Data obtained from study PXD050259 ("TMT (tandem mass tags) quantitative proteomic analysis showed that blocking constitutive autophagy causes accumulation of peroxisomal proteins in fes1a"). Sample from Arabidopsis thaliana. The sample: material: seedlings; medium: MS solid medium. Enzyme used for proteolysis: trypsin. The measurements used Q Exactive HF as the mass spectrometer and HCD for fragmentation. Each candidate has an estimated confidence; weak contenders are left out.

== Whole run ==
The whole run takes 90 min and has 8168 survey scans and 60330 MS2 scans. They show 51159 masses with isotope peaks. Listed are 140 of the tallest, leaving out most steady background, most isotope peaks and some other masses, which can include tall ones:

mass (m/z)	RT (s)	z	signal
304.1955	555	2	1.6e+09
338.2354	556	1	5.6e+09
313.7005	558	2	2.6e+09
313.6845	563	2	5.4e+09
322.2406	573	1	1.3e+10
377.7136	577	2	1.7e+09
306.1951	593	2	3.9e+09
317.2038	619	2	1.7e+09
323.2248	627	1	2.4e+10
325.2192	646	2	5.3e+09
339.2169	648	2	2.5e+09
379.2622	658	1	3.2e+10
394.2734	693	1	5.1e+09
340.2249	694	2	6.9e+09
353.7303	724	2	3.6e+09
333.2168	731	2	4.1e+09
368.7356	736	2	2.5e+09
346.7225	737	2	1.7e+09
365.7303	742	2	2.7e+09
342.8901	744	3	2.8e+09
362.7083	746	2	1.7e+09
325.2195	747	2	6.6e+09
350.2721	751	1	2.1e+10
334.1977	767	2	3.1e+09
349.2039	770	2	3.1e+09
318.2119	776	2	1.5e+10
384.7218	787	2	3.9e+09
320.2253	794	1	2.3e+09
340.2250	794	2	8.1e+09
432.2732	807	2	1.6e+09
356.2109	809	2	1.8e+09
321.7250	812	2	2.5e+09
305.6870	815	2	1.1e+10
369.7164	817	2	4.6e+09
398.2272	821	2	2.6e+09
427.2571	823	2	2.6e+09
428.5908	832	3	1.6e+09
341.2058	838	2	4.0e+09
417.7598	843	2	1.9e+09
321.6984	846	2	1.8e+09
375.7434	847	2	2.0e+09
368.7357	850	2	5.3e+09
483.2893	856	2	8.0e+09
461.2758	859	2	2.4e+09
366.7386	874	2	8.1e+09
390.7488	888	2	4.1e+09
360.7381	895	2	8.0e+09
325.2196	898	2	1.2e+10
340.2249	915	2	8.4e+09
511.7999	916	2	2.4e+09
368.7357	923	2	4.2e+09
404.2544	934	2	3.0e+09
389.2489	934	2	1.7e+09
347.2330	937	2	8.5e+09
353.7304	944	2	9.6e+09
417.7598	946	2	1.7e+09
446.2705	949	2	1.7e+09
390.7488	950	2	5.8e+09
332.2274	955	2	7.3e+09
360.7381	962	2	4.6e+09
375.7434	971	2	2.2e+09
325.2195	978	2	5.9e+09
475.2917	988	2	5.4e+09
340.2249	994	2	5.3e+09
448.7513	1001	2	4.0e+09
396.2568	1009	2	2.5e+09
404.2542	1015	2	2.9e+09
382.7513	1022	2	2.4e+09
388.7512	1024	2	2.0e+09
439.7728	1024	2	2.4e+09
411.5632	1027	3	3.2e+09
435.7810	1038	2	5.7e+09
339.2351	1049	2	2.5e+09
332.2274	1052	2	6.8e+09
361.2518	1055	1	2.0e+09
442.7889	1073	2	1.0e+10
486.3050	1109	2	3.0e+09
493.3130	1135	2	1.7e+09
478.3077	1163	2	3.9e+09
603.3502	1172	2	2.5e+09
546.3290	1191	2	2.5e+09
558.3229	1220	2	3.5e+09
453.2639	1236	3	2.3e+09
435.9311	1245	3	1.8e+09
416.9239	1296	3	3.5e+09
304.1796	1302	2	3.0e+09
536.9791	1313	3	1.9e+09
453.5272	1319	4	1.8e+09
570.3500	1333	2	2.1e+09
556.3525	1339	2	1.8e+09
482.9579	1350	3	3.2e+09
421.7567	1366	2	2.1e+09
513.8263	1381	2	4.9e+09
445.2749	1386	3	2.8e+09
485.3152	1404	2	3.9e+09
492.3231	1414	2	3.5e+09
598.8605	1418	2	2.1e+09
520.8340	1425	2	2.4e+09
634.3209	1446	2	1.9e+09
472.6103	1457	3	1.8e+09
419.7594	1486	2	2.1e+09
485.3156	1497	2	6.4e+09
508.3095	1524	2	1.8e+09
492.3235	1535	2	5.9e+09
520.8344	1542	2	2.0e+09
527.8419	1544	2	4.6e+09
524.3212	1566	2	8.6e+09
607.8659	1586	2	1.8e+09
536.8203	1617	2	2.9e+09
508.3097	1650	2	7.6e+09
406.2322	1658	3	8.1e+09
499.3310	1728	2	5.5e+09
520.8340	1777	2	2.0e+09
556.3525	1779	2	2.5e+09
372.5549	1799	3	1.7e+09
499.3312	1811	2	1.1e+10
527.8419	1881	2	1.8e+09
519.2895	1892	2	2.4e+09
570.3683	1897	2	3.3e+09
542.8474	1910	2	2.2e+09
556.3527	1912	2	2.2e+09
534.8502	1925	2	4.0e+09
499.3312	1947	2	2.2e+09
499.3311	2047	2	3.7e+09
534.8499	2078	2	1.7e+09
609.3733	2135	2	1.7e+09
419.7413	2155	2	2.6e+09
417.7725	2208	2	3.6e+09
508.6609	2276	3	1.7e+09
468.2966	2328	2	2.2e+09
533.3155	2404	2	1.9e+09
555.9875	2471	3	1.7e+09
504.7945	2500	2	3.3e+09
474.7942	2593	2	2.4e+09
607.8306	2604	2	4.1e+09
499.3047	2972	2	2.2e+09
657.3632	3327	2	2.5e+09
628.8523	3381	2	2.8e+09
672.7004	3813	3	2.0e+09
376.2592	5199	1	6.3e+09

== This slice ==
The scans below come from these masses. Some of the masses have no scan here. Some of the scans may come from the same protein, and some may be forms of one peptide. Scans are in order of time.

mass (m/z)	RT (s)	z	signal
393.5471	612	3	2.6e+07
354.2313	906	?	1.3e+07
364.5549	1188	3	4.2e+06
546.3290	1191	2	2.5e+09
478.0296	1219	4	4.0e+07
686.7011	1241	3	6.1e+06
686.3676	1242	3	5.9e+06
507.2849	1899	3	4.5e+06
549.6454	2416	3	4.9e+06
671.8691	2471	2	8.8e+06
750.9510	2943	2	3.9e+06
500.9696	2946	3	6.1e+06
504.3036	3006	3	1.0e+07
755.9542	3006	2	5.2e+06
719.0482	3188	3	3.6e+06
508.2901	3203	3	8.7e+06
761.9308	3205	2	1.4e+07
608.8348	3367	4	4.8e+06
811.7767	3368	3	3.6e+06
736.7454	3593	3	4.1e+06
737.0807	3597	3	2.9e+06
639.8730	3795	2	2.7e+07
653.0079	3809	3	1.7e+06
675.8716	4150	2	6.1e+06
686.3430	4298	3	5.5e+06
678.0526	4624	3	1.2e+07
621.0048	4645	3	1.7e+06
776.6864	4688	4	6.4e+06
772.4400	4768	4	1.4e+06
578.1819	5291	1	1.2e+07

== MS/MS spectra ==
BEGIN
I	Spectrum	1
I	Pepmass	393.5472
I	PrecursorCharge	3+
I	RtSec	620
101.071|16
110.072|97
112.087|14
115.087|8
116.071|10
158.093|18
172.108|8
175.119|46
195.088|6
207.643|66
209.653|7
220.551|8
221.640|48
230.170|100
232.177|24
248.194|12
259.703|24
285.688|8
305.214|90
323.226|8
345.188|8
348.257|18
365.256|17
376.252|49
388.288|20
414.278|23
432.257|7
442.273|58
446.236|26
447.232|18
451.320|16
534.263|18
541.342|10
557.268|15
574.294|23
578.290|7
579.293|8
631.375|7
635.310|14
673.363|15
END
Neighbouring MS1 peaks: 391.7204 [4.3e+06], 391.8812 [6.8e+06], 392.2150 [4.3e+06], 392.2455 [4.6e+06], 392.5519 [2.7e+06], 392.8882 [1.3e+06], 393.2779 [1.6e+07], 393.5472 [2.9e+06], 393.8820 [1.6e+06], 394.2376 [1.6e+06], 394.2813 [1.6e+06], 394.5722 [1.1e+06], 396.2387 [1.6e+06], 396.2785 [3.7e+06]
Peak labels: imm. Q = 101.07, imm. H = 110.07, imm. R-NH3 = 112.09, y1-NH3 = 158.09, y1 = 175.12, b1 2+ = 221.64, whole tag = 305.21, y3-CH4SO = 345.19, a1 = 414.28, b1 = 442.27, y4-CH4SO = 446.24, b2 = 541.34, y5-CH4SO = 574.29, y6-CH4SO = 673.36
Likeliest peptide: [+304.2071]-HVQTSM[+15.9949]R
Reliability: probable
Protein: UDP-glucose:glycoprotein glucosyltransferase (UGGT, Q0WL80)

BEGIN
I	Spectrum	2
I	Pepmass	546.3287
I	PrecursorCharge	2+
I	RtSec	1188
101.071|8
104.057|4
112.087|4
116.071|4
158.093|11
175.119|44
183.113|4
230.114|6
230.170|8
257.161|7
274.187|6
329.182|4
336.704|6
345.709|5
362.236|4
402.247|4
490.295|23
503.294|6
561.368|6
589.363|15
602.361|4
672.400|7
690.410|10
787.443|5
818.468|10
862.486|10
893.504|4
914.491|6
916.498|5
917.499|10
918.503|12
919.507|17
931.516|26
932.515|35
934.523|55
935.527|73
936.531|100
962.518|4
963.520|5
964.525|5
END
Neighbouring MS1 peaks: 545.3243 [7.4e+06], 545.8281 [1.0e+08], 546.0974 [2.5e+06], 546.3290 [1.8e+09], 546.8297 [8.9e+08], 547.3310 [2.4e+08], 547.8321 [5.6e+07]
Peak labels: imm. Q = 101.07, imm. R-NH3 = 112.09, y1-NH3 = 158.09, y1 = 175.12, y2-NH3 = 257.16, y2 = 274.19, QVT internal = 329.18, b1 = 362.24, y3 = 402.25, b2 = 490.30, y4 = 503.29, a3 = 561.37, b3 = 589.36, y5 = 602.36, b4-H2O = 672.40, b4 = 690.41, b5 = 818.47
Likeliest peptide: [+304.2071]-GQVTQVR
Reliability: secure
Protein: Small ribosomal subunit protein eS28z/eS28y (RPS28A, Q9SR73) (or a close relative)

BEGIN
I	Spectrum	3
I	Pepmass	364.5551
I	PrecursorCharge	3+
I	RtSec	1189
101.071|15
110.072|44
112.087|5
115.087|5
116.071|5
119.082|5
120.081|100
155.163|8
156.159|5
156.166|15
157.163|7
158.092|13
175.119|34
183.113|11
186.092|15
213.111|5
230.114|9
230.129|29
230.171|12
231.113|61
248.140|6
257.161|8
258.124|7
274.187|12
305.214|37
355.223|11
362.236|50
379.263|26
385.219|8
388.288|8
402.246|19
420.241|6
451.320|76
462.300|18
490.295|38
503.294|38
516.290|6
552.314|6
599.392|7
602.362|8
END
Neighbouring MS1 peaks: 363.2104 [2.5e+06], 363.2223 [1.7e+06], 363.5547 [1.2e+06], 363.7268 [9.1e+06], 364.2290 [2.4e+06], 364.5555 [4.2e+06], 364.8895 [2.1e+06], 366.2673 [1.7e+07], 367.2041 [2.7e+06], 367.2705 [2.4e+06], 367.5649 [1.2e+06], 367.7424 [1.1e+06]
Same neutral mass as scan 2, at another charge and at about the same time. Recurring here: that scan's b1, b2, y1, y2, y3, y4 and y5.
Peak labels: imm. Q = 101.07, imm. R-NH3 = 112.09, y1-NH3 = 158.09, y1 = 175.12, y2-NH3 = 257.16, y2 = 274.19, whole tag = 305.21, b1 = 362.24, y3-NH3 = 385.22, y3 = 402.25, a2 = 462.30, b2 = 490.30, y4 = 503.29, y5 = 602.36
Likeliest peptide: [+304.2071]-GQVTQVR
Reliability: secure
Protein: Small ribosomal subunit protein eS28z/eS28y (RPS28A, Q9SR73) (or a close relative)

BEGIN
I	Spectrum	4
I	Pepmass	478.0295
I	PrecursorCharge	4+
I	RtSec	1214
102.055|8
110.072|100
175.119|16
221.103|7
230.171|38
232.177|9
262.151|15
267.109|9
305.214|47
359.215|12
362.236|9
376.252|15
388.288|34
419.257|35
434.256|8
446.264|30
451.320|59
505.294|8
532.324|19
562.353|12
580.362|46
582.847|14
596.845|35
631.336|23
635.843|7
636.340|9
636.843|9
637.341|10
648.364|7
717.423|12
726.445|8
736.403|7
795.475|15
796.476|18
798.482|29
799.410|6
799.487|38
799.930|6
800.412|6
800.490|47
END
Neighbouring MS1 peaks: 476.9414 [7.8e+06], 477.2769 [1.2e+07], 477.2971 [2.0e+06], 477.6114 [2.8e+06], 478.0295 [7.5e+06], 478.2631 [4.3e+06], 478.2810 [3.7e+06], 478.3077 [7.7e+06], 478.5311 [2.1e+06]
Peak labels: imm. E = 102.06, imm. H = 110.07, EH internal = 267.11, whole tag = 305.21, y3 2+ = 359.22, b1 = 362.24, b2 = 419.26, y1 = 451.32, b5 2+ = 532.32, y2-H2O = 562.35, y2 = 580.36, b6 2+ = 596.85, b4 = 631.34, y3 = 717.42
Likeliest peptide: [+304.2071]-GGPDK[+304.2071]EHEK[+304.2071]
Reliability: secure
Protein: UDP-glucose:glycoprotein glucosyltransferase (UGGT, Q0WL80)

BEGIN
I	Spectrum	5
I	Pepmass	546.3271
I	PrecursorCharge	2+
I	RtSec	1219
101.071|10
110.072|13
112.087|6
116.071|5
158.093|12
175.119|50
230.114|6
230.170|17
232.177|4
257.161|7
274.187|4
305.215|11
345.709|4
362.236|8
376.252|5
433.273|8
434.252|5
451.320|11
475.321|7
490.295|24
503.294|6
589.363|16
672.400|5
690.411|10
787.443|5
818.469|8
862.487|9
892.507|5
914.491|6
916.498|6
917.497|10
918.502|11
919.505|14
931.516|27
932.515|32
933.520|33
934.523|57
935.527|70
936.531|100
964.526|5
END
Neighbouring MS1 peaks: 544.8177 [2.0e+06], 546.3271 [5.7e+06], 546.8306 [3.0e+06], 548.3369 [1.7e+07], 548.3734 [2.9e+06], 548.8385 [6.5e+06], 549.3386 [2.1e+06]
The same precursor as scan 2. The peaks in common include scan 2's b1, b2, b3, b4, b5, y1, y2 and y4.
Peak labels: imm. Q = 101.07, imm. R-NH3 = 112.09, y1-NH3 = 158.09, y1 = 175.12, y2-NH3 = 257.16, y2 = 274.19, whole tag = 305.22, b1 = 362.24, b2 = 490.30, y4 = 503.29, b3 = 589.36, b4-H2O = 672.40, b4 = 690.41, b5 = 818.47
Likeliest peptide: [+304.2071]-GQVTQVR
Reliability: secure
Protein: Small ribosomal subunit protein eS28z/eS28y (RPS28A, Q9SR73) (or a close relative)

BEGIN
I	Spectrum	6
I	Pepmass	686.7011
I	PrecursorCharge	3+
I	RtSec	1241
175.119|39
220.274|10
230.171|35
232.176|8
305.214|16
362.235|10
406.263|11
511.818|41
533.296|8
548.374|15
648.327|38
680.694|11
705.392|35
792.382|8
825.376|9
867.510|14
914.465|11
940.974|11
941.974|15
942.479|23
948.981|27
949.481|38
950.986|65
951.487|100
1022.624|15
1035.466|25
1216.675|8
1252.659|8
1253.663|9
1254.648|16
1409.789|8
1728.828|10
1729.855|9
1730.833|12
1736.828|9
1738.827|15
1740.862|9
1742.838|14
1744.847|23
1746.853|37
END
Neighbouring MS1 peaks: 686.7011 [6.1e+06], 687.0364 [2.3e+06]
Peak labels: y1 = 175.12, whole tag = 305.21, b1 = 362.24, y6 2+ = 511.82, b3 = 533.30, b4 = 648.33, prec-NH3 3+ = 680.69, y10 2+ = 705.39, b6 = 792.38, y6 = 1022.62, b8 = 1035.47
Likeliest peptide: [+304.2071]-GGNDGSQDQSSLK[+304.2071]R with an M+1 precursor
Reliability: probable
Protein: UDP-glucose:glycoprotein glucosyltransferase (UGGT, Q0WL80)

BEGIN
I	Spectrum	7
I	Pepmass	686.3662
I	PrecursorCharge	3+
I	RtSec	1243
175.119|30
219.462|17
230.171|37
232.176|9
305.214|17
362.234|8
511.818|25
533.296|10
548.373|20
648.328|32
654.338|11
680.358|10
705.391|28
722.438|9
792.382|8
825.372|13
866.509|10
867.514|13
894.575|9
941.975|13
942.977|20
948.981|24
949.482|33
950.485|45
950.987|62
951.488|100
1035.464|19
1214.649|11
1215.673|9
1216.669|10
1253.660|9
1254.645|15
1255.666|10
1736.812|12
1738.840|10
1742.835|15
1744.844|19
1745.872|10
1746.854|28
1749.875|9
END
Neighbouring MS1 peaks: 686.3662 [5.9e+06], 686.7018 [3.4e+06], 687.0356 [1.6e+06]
Peak labels: y1 = 175.12, whole tag = 305.21, b1 = 362.23, y6 2+ = 511.82, b3 = 533.30, b4 = 648.33, prec-H2O 3+ = 680.36, y10 2+ = 705.39, b6 = 792.38, y5 = 894.58, b13 2+ = 941.98, b8 = 1035.46
Likeliest peptide: [+304.2071]-GGNDGSQDQSSLK[+304.2071]R
Reliability: secure
Protein: UDP-glucose:glycoprotein glucosyltransferase (UGGT, Q0WL80)

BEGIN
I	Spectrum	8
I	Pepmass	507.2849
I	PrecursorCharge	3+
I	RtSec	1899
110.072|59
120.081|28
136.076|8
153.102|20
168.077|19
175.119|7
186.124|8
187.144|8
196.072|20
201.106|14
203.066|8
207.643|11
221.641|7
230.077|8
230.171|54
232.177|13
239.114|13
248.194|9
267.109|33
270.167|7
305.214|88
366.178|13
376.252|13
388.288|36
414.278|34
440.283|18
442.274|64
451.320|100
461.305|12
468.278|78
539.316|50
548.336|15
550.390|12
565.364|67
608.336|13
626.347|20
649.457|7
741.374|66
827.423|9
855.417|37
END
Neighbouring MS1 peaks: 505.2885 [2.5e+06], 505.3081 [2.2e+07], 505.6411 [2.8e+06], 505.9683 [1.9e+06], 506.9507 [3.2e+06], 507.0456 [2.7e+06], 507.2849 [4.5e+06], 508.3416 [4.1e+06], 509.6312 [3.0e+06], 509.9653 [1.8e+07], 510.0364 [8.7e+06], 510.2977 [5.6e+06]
Peak labels: imm. Y = 136.08, SD internal = 203.07, DN internal = 230.08, whole tag = 305.21, a1 = 440.28, y1 = 451.32, b1 = 468.28, b2 = 539.32, y2-NH3 = 548.34, y2 = 565.36, b3-H2O = 608.34, b3 = 626.35, b4 = 741.37, a5 = 827.42, b5 = 855.42
Likeliest peptide: [+304.2071]-YASDNVNK[+304.2071] with an M+1 precursor
Reliability: secure
Protein: Ras-related protein RABD2a (RABD2A, P28188)

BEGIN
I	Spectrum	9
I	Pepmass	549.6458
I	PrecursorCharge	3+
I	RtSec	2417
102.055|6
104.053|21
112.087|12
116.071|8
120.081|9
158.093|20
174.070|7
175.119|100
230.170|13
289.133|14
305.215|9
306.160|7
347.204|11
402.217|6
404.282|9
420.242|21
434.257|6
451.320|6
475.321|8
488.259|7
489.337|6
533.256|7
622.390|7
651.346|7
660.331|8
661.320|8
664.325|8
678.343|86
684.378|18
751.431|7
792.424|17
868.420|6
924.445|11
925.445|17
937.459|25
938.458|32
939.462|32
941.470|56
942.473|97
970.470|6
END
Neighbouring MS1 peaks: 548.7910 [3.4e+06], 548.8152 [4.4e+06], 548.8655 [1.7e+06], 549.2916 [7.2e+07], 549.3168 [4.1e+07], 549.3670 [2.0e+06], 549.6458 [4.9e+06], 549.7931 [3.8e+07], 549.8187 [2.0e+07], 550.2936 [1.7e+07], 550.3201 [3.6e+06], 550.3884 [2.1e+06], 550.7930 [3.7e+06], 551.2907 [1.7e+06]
Peak labels: imm. E = 102.06, imm. R-NH3 = 112.09, y1-NH3 = 158.09, y1 = 175.12, whole tag = 305.22, y4 = 488.26, b2 = 489.34, y6 = 684.38
Likeliest peptide: [+304.2071]-IASETGVPVGQQR with an M+1 precursor
Reliability: favoured
Protein: Ubiquitin-like domain-containing protein (Q9FH07), if the peptide is right

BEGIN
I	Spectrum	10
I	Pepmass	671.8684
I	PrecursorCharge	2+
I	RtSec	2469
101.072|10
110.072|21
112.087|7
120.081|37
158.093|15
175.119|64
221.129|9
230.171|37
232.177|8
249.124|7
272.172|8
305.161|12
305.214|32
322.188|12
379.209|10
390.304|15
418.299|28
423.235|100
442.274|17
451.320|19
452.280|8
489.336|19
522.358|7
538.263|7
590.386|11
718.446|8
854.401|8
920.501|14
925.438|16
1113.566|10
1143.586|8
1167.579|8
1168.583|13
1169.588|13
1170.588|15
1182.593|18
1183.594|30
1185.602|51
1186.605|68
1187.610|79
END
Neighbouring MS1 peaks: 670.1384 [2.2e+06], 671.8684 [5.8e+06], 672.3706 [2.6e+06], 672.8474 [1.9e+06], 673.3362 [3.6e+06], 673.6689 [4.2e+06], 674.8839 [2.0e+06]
Peak labels: imm. Q = 101.07, imm. R-NH3 = 112.09, imm. F = 120.08, y1-NH3 = 158.09, y1 = 175.12, TF-CO internal = 221.13, TF internal = 249.12, y2-NH3 = 305.16, whole tag = 305.21, y2 = 322.19, a1 = 390.30, b1 = 418.30, y3 = 423.24, b2 = 489.34, y4 = 538.26, b3 = 590.39, b4 = 718.45, y7 = 854.40, b6 = 920.50, y8 = 925.44
Likeliest peptide: [+304.2071]-LATQSDTFR
Reliability: secure
Protein: Flavin-containing monooxygenase FMO GS-OX5 (FMOGS-OX5, A8MRX0)

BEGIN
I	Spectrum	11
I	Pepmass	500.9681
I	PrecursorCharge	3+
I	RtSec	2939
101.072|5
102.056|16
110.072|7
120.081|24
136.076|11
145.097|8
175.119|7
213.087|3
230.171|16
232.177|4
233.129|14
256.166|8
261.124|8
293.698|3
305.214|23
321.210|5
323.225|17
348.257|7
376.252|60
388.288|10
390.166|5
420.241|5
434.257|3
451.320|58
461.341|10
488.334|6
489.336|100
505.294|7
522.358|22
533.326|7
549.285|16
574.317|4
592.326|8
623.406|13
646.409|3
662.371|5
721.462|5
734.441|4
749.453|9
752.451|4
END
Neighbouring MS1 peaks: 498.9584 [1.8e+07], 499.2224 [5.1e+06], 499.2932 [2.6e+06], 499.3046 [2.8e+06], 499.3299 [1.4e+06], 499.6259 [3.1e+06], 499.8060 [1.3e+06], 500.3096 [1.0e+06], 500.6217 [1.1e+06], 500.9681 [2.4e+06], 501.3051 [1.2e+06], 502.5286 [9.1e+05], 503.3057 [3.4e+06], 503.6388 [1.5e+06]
Peak labels: imm. E = 102.06, imm. Y = 136.08, PY-CO internal = 233.13, PY internal = 261.12, whole tag = 305.21, a1 = 348.26, b1 = 376.25, PYE internal = 390.17, y1 = 451.32, a2 = 461.34, b2 = 489.34, y2 = 522.36, y3 = 623.41, a4 = 721.46, y4-H2O = 734.44, b4 = 749.45, y4 = 752.45
Likeliest peptide: [+304.2071]-AIPYETAK[+304.2071]
Reliability: secure
Protein: Ras-related protein RABD2a (RABD2A, P28188)

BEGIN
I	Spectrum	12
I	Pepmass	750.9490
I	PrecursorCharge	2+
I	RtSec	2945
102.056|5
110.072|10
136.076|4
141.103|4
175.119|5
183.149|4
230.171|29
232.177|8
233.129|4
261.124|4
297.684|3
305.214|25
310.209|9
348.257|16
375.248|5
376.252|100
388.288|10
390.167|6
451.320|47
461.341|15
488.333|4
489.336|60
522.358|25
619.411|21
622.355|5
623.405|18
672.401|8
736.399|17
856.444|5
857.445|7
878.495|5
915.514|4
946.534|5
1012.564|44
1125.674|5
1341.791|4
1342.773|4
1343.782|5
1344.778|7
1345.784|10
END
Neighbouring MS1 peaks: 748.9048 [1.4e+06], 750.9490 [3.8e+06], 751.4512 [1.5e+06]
The same neutral mass as scan 11, at another charge and at about the same time. The peaks in common include scan 11's b1, b2, y1, y2 and y3.
Peak labels: imm. E = 102.06, imm. Y = 136.08, PY-CO internal = 233.13, PY internal = 261.12, whole tag = 305.21, a1 = 348.26, b1 = 376.25, PYE internal = 390.17, y1 = 451.32, a2 = 461.34, b2 = 489.34, y2 = 522.36, y3 = 623.41, b5 = 878.50, y5 = 915.51, y6 = 1012.56
Likeliest peptide: [+304.2071]-AIPYETAK[+304.2071]
Reliability: secure
Protein: Ras-related protein RABD2a (RABD2A, P28188)

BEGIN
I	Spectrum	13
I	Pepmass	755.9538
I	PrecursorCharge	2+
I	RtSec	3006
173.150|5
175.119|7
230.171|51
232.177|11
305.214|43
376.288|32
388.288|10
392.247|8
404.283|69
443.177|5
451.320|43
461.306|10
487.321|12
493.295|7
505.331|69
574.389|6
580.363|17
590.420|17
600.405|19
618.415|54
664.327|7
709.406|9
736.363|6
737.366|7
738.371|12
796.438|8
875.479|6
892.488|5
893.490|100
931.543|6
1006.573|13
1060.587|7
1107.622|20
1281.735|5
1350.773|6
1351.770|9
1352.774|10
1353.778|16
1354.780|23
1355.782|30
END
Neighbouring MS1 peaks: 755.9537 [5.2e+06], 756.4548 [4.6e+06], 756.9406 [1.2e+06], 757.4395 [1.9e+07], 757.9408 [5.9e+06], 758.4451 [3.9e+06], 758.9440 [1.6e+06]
Peak labels: whole tag = 305.21, a1 = 376.29, b1 = 404.28, PSEE internal = 443.18, y1 = 451.32, b2-H2O = 487.32, b2 = 505.33, y2 = 580.36, a3 = 590.42, b3-H2O = 600.41, b3 = 618.42, y3 = 709.41, y4 = 796.44, y5-H2O = 875.48, y5 = 893.49, b6 = 931.54, y6 = 1006.57, b7 = 1060.59, y7 = 1107.62
Likeliest peptide: [+304.2071]-VTLPSEEK[+304.2071]
Reliability: secure
Protein: Flavin-containing monooxygenase FMO GS-OX5 (FMOGS-OX5, A8MRX0)

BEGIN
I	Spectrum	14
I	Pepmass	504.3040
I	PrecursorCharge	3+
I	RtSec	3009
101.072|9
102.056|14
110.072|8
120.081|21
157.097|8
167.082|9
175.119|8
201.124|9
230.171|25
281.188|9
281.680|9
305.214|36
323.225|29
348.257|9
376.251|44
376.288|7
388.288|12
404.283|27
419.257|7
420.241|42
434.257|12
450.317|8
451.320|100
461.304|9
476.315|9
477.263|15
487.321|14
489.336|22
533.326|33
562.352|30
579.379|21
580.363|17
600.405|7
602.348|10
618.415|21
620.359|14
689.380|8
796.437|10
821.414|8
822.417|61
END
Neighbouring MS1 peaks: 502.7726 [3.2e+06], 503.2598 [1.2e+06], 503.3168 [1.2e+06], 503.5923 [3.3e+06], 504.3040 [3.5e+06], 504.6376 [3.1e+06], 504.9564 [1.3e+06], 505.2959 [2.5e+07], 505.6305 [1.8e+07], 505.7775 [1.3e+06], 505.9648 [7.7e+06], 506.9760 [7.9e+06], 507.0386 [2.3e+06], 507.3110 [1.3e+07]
The same neutral mass as scan 13, at another charge and at about the same time. Recurring here: scan 13's b1, b3, y1, y2 and y4.
Peak labels: imm. E = 102.06, y2-H2O 2+ = 281.68, whole tag = 305.21, a1 = 376.29, b1 = 404.28, y1 = 451.32, b2-H2O = 487.32, y2-H2O = 562.35, y2 = 580.36, b3-H2O = 600.41, b3 = 618.42, y4 = 796.44
Likeliest peptide: [+304.2071]-VTLPSEEK[+304.2071]
Reliability: secure
Protein: Flavin-containing monooxygenase FMO GS-OX5 (FMOGS-OX5, A8MRX0)

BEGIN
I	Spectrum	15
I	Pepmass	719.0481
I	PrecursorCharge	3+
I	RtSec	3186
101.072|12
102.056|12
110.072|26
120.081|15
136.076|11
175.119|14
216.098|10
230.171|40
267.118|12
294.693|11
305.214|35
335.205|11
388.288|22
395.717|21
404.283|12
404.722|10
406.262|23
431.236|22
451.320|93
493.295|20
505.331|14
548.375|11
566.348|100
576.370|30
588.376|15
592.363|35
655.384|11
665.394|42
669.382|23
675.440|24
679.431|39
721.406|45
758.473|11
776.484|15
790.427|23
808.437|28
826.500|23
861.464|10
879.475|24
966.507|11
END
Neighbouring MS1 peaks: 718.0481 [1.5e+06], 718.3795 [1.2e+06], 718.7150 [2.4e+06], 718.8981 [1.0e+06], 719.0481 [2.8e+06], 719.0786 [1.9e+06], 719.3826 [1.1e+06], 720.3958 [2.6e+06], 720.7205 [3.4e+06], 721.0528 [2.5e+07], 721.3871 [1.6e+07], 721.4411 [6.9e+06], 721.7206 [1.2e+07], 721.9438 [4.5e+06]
Peak labels: imm. Q = 101.07, imm. E = 102.06, imm. F = 120.08, SQ internal = 216.10, whole tag = 305.21, b1 = 406.26, y1 = 451.32, b2 = 493.30, y2 = 566.35, b3 = 592.36, y3 = 679.43, b4 = 721.41, b5-H2O = 790.43, b5 = 808.44, y4 = 826.50, b6-H2O = 861.46, b6 = 879.48, b7 = 966.51
Likeliest peptide: [+304.2071]-TSVESASSQM[+15.9949]FIDK[+304.2071] with an M+1 precursor
Reliability: secure
Protein: UDP-glucose:glycoprotein glucosyltransferase (UGGT, Q0WL80)

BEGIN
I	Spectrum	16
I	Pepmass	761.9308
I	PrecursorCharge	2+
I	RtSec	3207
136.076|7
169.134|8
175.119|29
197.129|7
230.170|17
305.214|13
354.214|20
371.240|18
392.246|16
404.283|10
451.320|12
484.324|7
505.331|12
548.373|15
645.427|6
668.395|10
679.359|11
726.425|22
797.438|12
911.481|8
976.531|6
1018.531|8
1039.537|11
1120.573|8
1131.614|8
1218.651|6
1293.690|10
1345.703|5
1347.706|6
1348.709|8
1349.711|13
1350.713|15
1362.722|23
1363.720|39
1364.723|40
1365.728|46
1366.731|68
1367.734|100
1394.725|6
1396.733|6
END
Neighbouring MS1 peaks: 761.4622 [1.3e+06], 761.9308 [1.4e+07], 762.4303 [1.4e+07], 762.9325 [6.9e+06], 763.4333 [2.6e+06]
Peak labels: imm. Y = 136.08, y1 = 175.12, whole tag = 305.21, y3-NH3 = 354.21, y3 = 371.24, b1 = 392.25, y4 = 484.32, b2 = 505.33, b3 = 668.40, y6 = 726.43, b4 = 797.44, b5 = 911.48, y8 = 1018.53, b6 = 1039.54, y9 = 1131.61
Likeliest peptide: [+304.2071]-SLYENQLPVR
Reliability: secure
Protein: UDP-glucose:glycoprotein glucosyltransferase (UGGT, Q0WL80)

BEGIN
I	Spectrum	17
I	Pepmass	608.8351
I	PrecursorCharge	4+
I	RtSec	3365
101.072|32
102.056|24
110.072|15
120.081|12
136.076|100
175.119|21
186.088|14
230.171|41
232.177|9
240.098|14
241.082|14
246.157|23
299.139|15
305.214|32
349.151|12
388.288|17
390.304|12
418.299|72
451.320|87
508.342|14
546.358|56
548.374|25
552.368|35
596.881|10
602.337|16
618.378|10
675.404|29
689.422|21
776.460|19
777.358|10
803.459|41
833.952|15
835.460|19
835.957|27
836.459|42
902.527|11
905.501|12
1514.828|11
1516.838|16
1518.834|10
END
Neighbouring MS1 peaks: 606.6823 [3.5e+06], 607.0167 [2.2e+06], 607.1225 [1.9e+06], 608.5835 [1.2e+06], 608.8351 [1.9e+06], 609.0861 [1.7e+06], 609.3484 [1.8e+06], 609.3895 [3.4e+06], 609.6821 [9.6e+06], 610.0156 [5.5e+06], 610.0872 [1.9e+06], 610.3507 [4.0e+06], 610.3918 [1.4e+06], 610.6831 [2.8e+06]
Peak labels: imm. Q = 101.07, imm. E = 102.06, imm. H = 110.07, imm. Y = 136.08, GQ internal = 186.09, whole tag = 305.21, YGQ internal = 349.15, a1 = 390.30, b1 = 418.30, y1 = 451.32, b2 = 546.36, y2 = 552.37, y8 2+ = 602.34, b3 = 675.40, y3 = 689.42, y4 = 776.46, b4 = 803.46, b5 = 902.53, y5 = 905.50
Likeliest peptide: [+304.2071]-IQEQVYYGQIESHTK[+304.2071] with an M+1 precursor
Reliability: secure
Protein: UDP-glucose:glycoprotein glucosyltransferase (UGGT, Q0WL80)

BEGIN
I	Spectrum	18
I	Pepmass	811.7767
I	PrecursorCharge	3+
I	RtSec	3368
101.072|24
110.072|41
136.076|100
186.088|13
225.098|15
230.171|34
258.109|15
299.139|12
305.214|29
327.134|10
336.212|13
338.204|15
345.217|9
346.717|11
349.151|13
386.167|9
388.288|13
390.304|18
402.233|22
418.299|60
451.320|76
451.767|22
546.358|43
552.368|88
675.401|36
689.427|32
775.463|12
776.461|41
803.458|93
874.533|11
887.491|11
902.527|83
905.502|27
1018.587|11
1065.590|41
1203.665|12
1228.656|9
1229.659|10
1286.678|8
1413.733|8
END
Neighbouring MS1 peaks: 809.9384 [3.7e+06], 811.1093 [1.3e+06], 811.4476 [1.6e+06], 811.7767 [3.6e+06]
Peak labels: imm. Q = 101.07, imm. H = 110.07, imm. Y = 136.08, GQ internal = 186.09, SH internal = 225.10, QE internal = 258.11, YY-CO internal = 299.14, whole tag = 305.21, YY internal = 327.13, y3-H2O 2+ = 336.21, y3 2+ = 345.22, YGQ internal = 349.15, QEQ internal = 386.17, a1 = 390.30, b1 = 418.30, y1 = 451.32, b2 = 546.36, y2 = 552.37, b3 = 675.40, y3 = 689.43, a4 = 775.46, y4 = 776.46, b4 = 803.46, a5 = 874.53, y5-H2O = 887.49, b5 = 902.53, y5 = 905.50, y6 = 1018.59, b6 = 1065.59, y8 = 1203.67, b7 = 1228.66, b7 isotope = 1229.66, b9 = 1413.73
Likeliest peptide: [+304.2071]-IQEQVYYGQIESHTK[+304.2071] with an M+2 precursor
Reliability: secure
Protein: UDP-glucose:glycoprotein glucosyltransferase (UGGT, Q0WL80)

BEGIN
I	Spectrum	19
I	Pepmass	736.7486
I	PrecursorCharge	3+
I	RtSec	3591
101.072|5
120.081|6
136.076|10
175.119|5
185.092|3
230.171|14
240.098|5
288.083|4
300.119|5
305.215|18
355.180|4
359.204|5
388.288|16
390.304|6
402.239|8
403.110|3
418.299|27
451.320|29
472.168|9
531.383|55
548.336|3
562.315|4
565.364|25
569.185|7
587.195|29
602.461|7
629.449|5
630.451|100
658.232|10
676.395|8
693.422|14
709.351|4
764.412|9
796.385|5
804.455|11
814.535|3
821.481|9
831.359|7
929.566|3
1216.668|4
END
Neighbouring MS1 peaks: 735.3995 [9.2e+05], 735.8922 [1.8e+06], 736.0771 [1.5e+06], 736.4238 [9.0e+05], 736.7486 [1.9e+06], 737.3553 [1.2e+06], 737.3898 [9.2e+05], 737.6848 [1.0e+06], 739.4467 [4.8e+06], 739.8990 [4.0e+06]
Peak labels: imm. Q = 101.07, PS internal = 185.09, DGD internal = 288.08, PSD internal = 300.12, whole tag = 305.22, a1 = 390.30, DGDD internal = 403.11, b1 = 418.30, y1 = 451.32, PSDGD internal = 472.17, b2 = 531.38, y2-NH3 = 548.34, y2 = 565.36, PSDGDD internal = 587.20, a3 = 602.46, b3 = 630.45, y3-NH3 = 676.40, y3 = 693.42, y4-NH3 = 804.46, b5 = 814.54, y4 = 821.48, b6 = 929.57
Likeliest peptide: [+304.2071]-LLVPSDGDDAVQQNK[+304.2071] with an M+1 precursor
Reliability: secure
Protein: UDP-glucose:glycoprotein glucosyltransferase (UGGT, Q0WL80)

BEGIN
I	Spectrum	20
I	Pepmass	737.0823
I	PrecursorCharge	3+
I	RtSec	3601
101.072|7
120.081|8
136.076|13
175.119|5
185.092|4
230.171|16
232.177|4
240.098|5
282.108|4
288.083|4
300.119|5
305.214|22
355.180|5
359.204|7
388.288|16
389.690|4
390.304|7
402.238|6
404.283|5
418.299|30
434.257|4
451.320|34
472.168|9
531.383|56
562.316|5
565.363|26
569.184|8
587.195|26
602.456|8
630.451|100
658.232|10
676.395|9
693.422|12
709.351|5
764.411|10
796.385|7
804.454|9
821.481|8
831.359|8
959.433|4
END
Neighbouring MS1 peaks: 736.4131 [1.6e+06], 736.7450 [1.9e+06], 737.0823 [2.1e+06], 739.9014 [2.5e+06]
Peak labels: imm. Q = 101.07, PS internal = 185.09, PSD-H2O internal = 282.11, DGD internal = 288.08, PSD internal = 300.12, whole tag = 305.21, a1 = 390.30, b1 = 418.30, y1 = 451.32, PSDGD internal = 472.17, b2 = 531.38, y2 = 565.36, PSDGDD internal = 587.20, a3 = 602.46, b3 = 630.45, y3-NH3 = 676.40, y3 = 693.42, y4-NH3 = 804.45, y4 = 821.48
Likeliest peptide: [+304.2071]-LLVPSDGDDAVQQNK[+304.2071] with an M+2 precursor
Reliability: secure
Protein: UDP-glucose:glycoprotein glucosyltransferase (UGGT, Q0WL80)

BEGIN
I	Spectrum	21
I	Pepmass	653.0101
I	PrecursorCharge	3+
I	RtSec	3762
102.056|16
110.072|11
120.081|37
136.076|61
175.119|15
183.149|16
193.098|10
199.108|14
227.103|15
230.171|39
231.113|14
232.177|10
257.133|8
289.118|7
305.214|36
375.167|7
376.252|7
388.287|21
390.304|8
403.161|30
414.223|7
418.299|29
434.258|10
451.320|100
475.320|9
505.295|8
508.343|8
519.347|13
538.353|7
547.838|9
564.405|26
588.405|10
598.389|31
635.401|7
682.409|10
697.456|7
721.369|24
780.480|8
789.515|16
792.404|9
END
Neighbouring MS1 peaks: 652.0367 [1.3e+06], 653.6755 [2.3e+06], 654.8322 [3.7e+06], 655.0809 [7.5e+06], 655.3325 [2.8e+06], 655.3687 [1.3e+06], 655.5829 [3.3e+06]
Peak labels: imm. E = 102.06, imm. F = 120.08, whole tag = 305.21, b1 = 434.26, y1 = 451.32, b2 = 505.30, y2 = 598.39, y3 = 697.46, b4 = 721.37, b5 = 792.40
Likeliest peptide: [+304.2071]-EASEASSM[+15.9949]FVFK[+304.2071]
Reliability: secure
Protein: UDP-glucose:glycoprotein glucosyltransferase (UGGT, Q0WL80)

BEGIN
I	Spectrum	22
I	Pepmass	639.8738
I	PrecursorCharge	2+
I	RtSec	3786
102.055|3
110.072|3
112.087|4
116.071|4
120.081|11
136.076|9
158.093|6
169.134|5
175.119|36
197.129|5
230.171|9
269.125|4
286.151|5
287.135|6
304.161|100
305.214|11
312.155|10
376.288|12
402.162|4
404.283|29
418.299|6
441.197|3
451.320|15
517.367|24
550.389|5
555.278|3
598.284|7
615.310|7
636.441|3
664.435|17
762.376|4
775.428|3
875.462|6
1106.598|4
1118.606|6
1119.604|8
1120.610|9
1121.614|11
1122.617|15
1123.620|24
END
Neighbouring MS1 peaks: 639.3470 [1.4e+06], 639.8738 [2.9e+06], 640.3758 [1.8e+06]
Peak labels: imm. E = 102.06, imm. R-NH3 = 112.09, imm. F = 120.08, y1-NH3 = 158.09, PV-CO internal = 169.13, y1 = 175.12, PV internal = 197.13, y2-H2O = 286.15, y2-NH3 = 287.14, y2 = 304.16, whole tag = 305.21, PVD internal = 312.16, a1 = 376.29, y3-NH3 = 402.16, b1 = 404.28, PVDE internal = 441.20, b2 = 517.37, y5-NH3 = 598.28, y5 = 615.31, a3 = 636.44, b3 = 664.44, y6 = 762.38, y7 = 875.46
Likeliest peptide: [+304.2071]-VIFPVDER
Reliability: secure
Protein: UDP-glucose:glycoprotein glucosyltransferase (UGGT, Q0WL80)

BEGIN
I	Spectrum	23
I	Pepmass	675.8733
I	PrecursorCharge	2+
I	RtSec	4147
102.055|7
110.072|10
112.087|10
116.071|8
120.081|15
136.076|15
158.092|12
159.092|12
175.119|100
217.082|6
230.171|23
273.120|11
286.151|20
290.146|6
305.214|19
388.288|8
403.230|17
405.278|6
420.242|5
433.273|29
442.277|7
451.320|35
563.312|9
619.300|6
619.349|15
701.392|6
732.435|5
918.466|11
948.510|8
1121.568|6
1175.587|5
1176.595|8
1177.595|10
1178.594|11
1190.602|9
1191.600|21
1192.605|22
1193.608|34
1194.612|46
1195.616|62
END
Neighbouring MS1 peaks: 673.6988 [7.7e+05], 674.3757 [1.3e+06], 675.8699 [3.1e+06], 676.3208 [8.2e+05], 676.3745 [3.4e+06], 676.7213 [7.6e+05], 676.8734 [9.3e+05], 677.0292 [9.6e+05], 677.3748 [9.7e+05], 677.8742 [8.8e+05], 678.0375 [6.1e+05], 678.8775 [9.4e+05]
Peak labels: imm. E = 102.06, imm. R-NH3 = 112.09, y1-NH3 = 158.09, imm. W = 159.09, y1 = 175.12, y2-NH3 = 273.12, y2 = 290.15, whole tag = 305.21, y3 = 403.23, a1 = 405.28, b1 = 433.27, y5 = 619.30, b2 = 619.35, b3 = 732.44, y7 = 918.47, b5 = 948.51
Likeliest peptide: [+304.2071]-QWLSEIDR
Reliability: secure
Protein: Ras-related protein RABD2a (RABD2A, P28188) (or a close relative)

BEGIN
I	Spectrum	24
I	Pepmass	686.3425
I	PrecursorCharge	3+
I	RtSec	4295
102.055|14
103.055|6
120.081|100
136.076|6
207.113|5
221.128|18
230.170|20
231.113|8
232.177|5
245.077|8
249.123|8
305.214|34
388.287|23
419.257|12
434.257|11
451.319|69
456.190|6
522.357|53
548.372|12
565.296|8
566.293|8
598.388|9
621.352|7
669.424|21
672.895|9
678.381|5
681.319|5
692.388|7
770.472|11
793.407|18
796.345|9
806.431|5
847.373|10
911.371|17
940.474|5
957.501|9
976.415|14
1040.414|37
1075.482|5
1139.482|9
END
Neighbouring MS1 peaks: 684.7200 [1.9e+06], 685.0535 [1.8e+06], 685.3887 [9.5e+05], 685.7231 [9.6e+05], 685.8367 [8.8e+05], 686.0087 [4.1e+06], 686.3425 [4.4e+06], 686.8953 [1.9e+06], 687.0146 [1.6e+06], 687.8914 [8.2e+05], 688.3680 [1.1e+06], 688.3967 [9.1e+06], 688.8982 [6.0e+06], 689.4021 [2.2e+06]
Peak labels: no assignments
Likeliest peptide: unassigned

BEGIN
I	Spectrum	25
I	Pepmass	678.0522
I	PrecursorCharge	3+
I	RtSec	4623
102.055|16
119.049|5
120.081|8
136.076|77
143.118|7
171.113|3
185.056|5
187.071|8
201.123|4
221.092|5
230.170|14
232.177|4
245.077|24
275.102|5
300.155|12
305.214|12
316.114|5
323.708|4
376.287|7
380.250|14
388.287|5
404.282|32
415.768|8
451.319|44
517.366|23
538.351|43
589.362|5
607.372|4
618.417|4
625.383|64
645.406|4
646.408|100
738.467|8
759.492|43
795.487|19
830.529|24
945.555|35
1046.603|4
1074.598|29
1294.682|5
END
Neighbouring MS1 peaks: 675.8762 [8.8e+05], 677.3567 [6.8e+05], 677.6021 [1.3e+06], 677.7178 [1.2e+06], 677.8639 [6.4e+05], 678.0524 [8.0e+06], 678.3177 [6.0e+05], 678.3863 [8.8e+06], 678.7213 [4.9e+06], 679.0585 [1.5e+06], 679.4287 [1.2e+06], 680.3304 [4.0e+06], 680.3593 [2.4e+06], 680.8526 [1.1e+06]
Peak labels: imm. E = 102.06, imm. Y = 136.08, GL-CO internal = 143.12, GL internal = 171.11, AD internal = 187.07, LS internal = 201.12, YG internal = 221.09, DE internal = 245.08, LAD internal = 300.16, whole tag = 305.21, ADE internal = 316.11, a1 = 376.29, b1 = 404.28, y1 = 451.32, b2 = 517.37, y2 = 538.35, y3-H2O = 607.37, a3 = 618.42, y3 = 625.38, b3 = 646.41, y4 = 738.47, b4 = 759.49, y5 = 795.49, b5 = 830.53, b6 = 945.56, a7 = 1046.60, b7 = 1074.60, b9 = 1294.68
Likeliest peptide: [+304.2071]-VLELADEYGLSSK[+304.2071]
Reliability: secure
Protein: UDP-glucose:glycoprotein glucosyltransferase (UGGT, Q0WL80)

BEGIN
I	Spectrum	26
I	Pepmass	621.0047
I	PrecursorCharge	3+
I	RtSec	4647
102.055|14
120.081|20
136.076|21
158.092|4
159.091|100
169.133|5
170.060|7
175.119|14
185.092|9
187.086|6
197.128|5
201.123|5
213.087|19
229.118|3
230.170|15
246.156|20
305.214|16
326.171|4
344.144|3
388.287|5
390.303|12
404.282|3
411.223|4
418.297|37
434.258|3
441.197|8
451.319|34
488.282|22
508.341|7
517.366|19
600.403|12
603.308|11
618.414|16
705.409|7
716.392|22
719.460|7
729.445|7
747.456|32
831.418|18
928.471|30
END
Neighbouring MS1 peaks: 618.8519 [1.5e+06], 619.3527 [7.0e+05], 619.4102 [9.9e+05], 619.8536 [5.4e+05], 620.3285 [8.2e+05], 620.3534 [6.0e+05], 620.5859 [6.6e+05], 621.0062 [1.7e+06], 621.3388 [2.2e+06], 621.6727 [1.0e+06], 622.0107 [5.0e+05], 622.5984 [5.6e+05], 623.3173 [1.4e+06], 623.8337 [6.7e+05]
Peak labels: imm. E = 102.06, y1-NH3 = 158.09, imm. W = 159.09, y1 = 175.12, PD-CO internal = 185.09, VT internal = 201.12, PD internal = 213.09, DL internal = 229.12, y2 = 246.16, whole tag = 305.21, PDL internal = 326.17, DLD internal = 344.14, a1 = 390.30, b1 = 418.30, PDLD internal = 441.20, y4 = 488.28, b2 = 517.37, b3-H2O = 600.40, y5 = 603.31, b3 = 618.41, y6 = 716.39, a4 = 719.46, b4-H2O = 729.45, b4 = 747.46, y7 = 831.42, y8 = 928.47
Likeliest peptide: [+304.2071]-IVTEWPDLDLEAR
Reliability: secure
Protein: UDP-glucose:glycoprotein glucosyltransferase (UGGT, Q0WL80)

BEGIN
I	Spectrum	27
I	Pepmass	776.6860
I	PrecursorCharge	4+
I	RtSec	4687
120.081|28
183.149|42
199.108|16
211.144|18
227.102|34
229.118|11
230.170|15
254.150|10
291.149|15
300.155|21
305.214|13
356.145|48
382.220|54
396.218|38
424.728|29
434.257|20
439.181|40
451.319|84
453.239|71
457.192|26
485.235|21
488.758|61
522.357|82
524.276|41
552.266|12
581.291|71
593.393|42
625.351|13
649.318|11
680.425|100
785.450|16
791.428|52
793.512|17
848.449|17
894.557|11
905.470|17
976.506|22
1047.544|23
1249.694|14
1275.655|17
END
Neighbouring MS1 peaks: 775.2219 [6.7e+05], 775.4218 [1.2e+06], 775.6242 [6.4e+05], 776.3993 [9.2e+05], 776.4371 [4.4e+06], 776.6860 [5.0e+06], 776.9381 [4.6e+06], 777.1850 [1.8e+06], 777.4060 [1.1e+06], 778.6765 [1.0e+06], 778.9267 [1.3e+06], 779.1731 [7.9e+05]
Peak labels: PI-CO internal = 183.15, PE-CO internal = 199.11, PI internal = 211.14, PE internal = 227.10, LD internal = 229.12, GVP internal = 254.15, ALD internal = 300.16, whole tag = 305.21, PEE internal = 356.15, b1 = 434.26, y1 = 451.32, PEET internal = 457.19, y2 = 522.36, b2 = 581.29, y3 = 593.39, y9 2+ = 625.35, y4 = 680.43, b4 = 791.43, y5 = 793.51, b5 = 848.45, y6 = 894.56, b6 = 905.47, b7 = 976.51, b8 = 1047.54, y9 = 1249.69, b10 = 1275.66
Likeliest peptide: [+304.2071]-EM[+15.9949]PIGGAALDLVGVPLPEETISAAK[+304.2071] with an M+1 precursor
Reliability: secure
Protein: 3-isopropylmalate dehydrogenase 2, chloroplastic (IMDH2, P93832)

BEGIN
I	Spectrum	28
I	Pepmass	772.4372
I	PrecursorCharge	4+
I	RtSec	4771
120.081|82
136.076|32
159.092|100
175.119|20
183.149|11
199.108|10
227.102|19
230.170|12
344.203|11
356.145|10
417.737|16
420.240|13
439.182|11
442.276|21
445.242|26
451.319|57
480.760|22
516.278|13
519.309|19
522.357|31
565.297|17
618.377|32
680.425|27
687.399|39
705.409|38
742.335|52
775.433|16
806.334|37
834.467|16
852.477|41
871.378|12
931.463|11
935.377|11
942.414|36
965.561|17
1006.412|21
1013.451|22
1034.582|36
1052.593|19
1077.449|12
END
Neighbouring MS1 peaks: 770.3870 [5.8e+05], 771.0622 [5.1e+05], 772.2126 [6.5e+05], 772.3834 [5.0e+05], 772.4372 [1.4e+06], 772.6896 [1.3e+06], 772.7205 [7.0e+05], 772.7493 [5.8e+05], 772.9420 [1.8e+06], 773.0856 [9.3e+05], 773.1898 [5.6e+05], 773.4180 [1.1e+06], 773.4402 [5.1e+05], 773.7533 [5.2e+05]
Peak labels: y1 = 451.32, y2 = 522.36, b2 = 565.30, y4 = 680.43, b4 = 775.43
Likeliest peptide: [+304.2071]-EMPIGGAALDLVGVPLPEETISAAK[+304.2071]
Reliability: uncertain
Protein: 3-isopropylmalate dehydrogenase 2, chloroplastic (IMDH2, P93832), if the peptide is right

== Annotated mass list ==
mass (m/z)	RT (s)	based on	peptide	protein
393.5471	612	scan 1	[+304.2071]-HVQTSM[+15.9949]R	UGGT
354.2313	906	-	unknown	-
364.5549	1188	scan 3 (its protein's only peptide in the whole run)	[+304.2071]-GQVTQVR	RPS28A (or a close relative) (rests on one peptide)
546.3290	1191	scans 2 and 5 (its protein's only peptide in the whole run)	[+304.2071]-GQVTQVR	RPS28A (or a close relative) (rests on one peptide)
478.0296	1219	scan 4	[+304.2071]-GGPDK[+304.2071]EHEK[+304.2071]	UGGT
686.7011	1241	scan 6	[+304.2071]-GGNDGSQDQSSLK[+304.2071]R with an M+1 precursor	UGGT
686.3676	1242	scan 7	[+304.2071]-GGNDGSQDQSSLK[+304.2071]R	UGGT
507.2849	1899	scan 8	[+304.2071]-YASDNVNK[+304.2071] with an M+1 precursor	RABD2A
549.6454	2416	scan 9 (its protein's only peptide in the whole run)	[+304.2071]-IASETGVPVGQQR with an M+1 precursor (uncertain)	Ubiquitin-like domain-containing protein (Q9FH07), if the peptide is right (rests on one peptide)
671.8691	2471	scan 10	[+304.2071]-LATQSDTFR	FMOGS-OX5
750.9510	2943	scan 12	[+304.2071]-AIPYETAK[+304.2071]	RABD2A
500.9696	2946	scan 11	[+304.2071]-AIPYETAK[+304.2071]	RABD2A
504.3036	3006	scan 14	[+304.2071]-VTLPSEEK[+304.2071]	FMOGS-OX5
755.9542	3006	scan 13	[+304.2071]-VTLPSEEK[+304.2071]	FMOGS-OX5
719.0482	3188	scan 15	[+304.2071]-TSVESASSQM[+15.9949]FIDK[+304.2071] with an M+1 precursor	UGGT
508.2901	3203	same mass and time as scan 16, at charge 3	[+304.2071]-SLYENQLPVR	UGGT
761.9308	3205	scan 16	[+304.2071]-SLYENQLPVR	UGGT
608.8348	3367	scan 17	[+304.2071]-IQEQVYYGQIESHTK[+304.2071] with an M+1 precursor	UGGT
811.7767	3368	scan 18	[+304.2071]-IQEQVYYGQIESHTK[+304.2071] with an M+2 precursor	UGGT
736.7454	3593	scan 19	[+304.2071]-LLVPSDGDDAVQQNK[+304.2071] with an M+1 precursor	UGGT
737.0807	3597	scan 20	[+304.2071]-LLVPSDGDDAVQQNK[+304.2071] with an M+2 precursor	UGGT
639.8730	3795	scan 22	[+304.2071]-VIFPVDER	UGGT
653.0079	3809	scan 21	[+304.2071]-EASEASSM[+15.9949]FVFK[+304.2071]	UGGT
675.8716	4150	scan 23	[+304.2071]-QWLSEIDR	RABD2A (or a close relative)
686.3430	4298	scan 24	unknown	-
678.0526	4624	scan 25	[+304.2071]-VLELADEYGLSSK[+304.2071]	UGGT
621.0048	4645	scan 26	[+304.2071]-IVTEWPDLDLEAR	UGGT
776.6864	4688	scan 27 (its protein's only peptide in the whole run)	[+304.2071]-EM[+15.9949]PIGGAALDLVGVPLPEETISAAK[+304.2071] with an M+1 precursor	IMDH2 (rests on one peptide)
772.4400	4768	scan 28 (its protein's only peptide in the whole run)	[+304.2071]-EMPIGGAALDLVGVPLPEETISAAK[+304.2071] (uncertain)	IMDH2, if the peptide is right (rests on one peptide)
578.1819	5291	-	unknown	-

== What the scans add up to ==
- Scans 1, 4, 6, 7, 15, 16, 17, 18, 19, 20, 21, 22, 25 and 26: 11 peptides of UDP-glucose:glycoprotein glucosyltransferase (UGGT, Q0WL80). These scans cover residues 520-529, 643-654, 690-704, 850-876, 920-927, 1039-1045, 1207-1220, 1246-1260, 1285-1293 and 1554-1566 of its 1613 residues.
- Scans 8, 11, 12 and 23: 3 peptides of Ras-related protein RABD2a (RABD2A, P28188). These scans cover residues 101-116 and 130-137 of its 203 residues. 1 of the peptides could also come from a close relative.
- Scans 10, 13 and 14: 2 peptides of Flavin-containing monooxygenase FMO GS-OX5 (FMOGS-OX5, A8MRX0). These scans cover residues 352-359 and 419-427 of its 459 residues.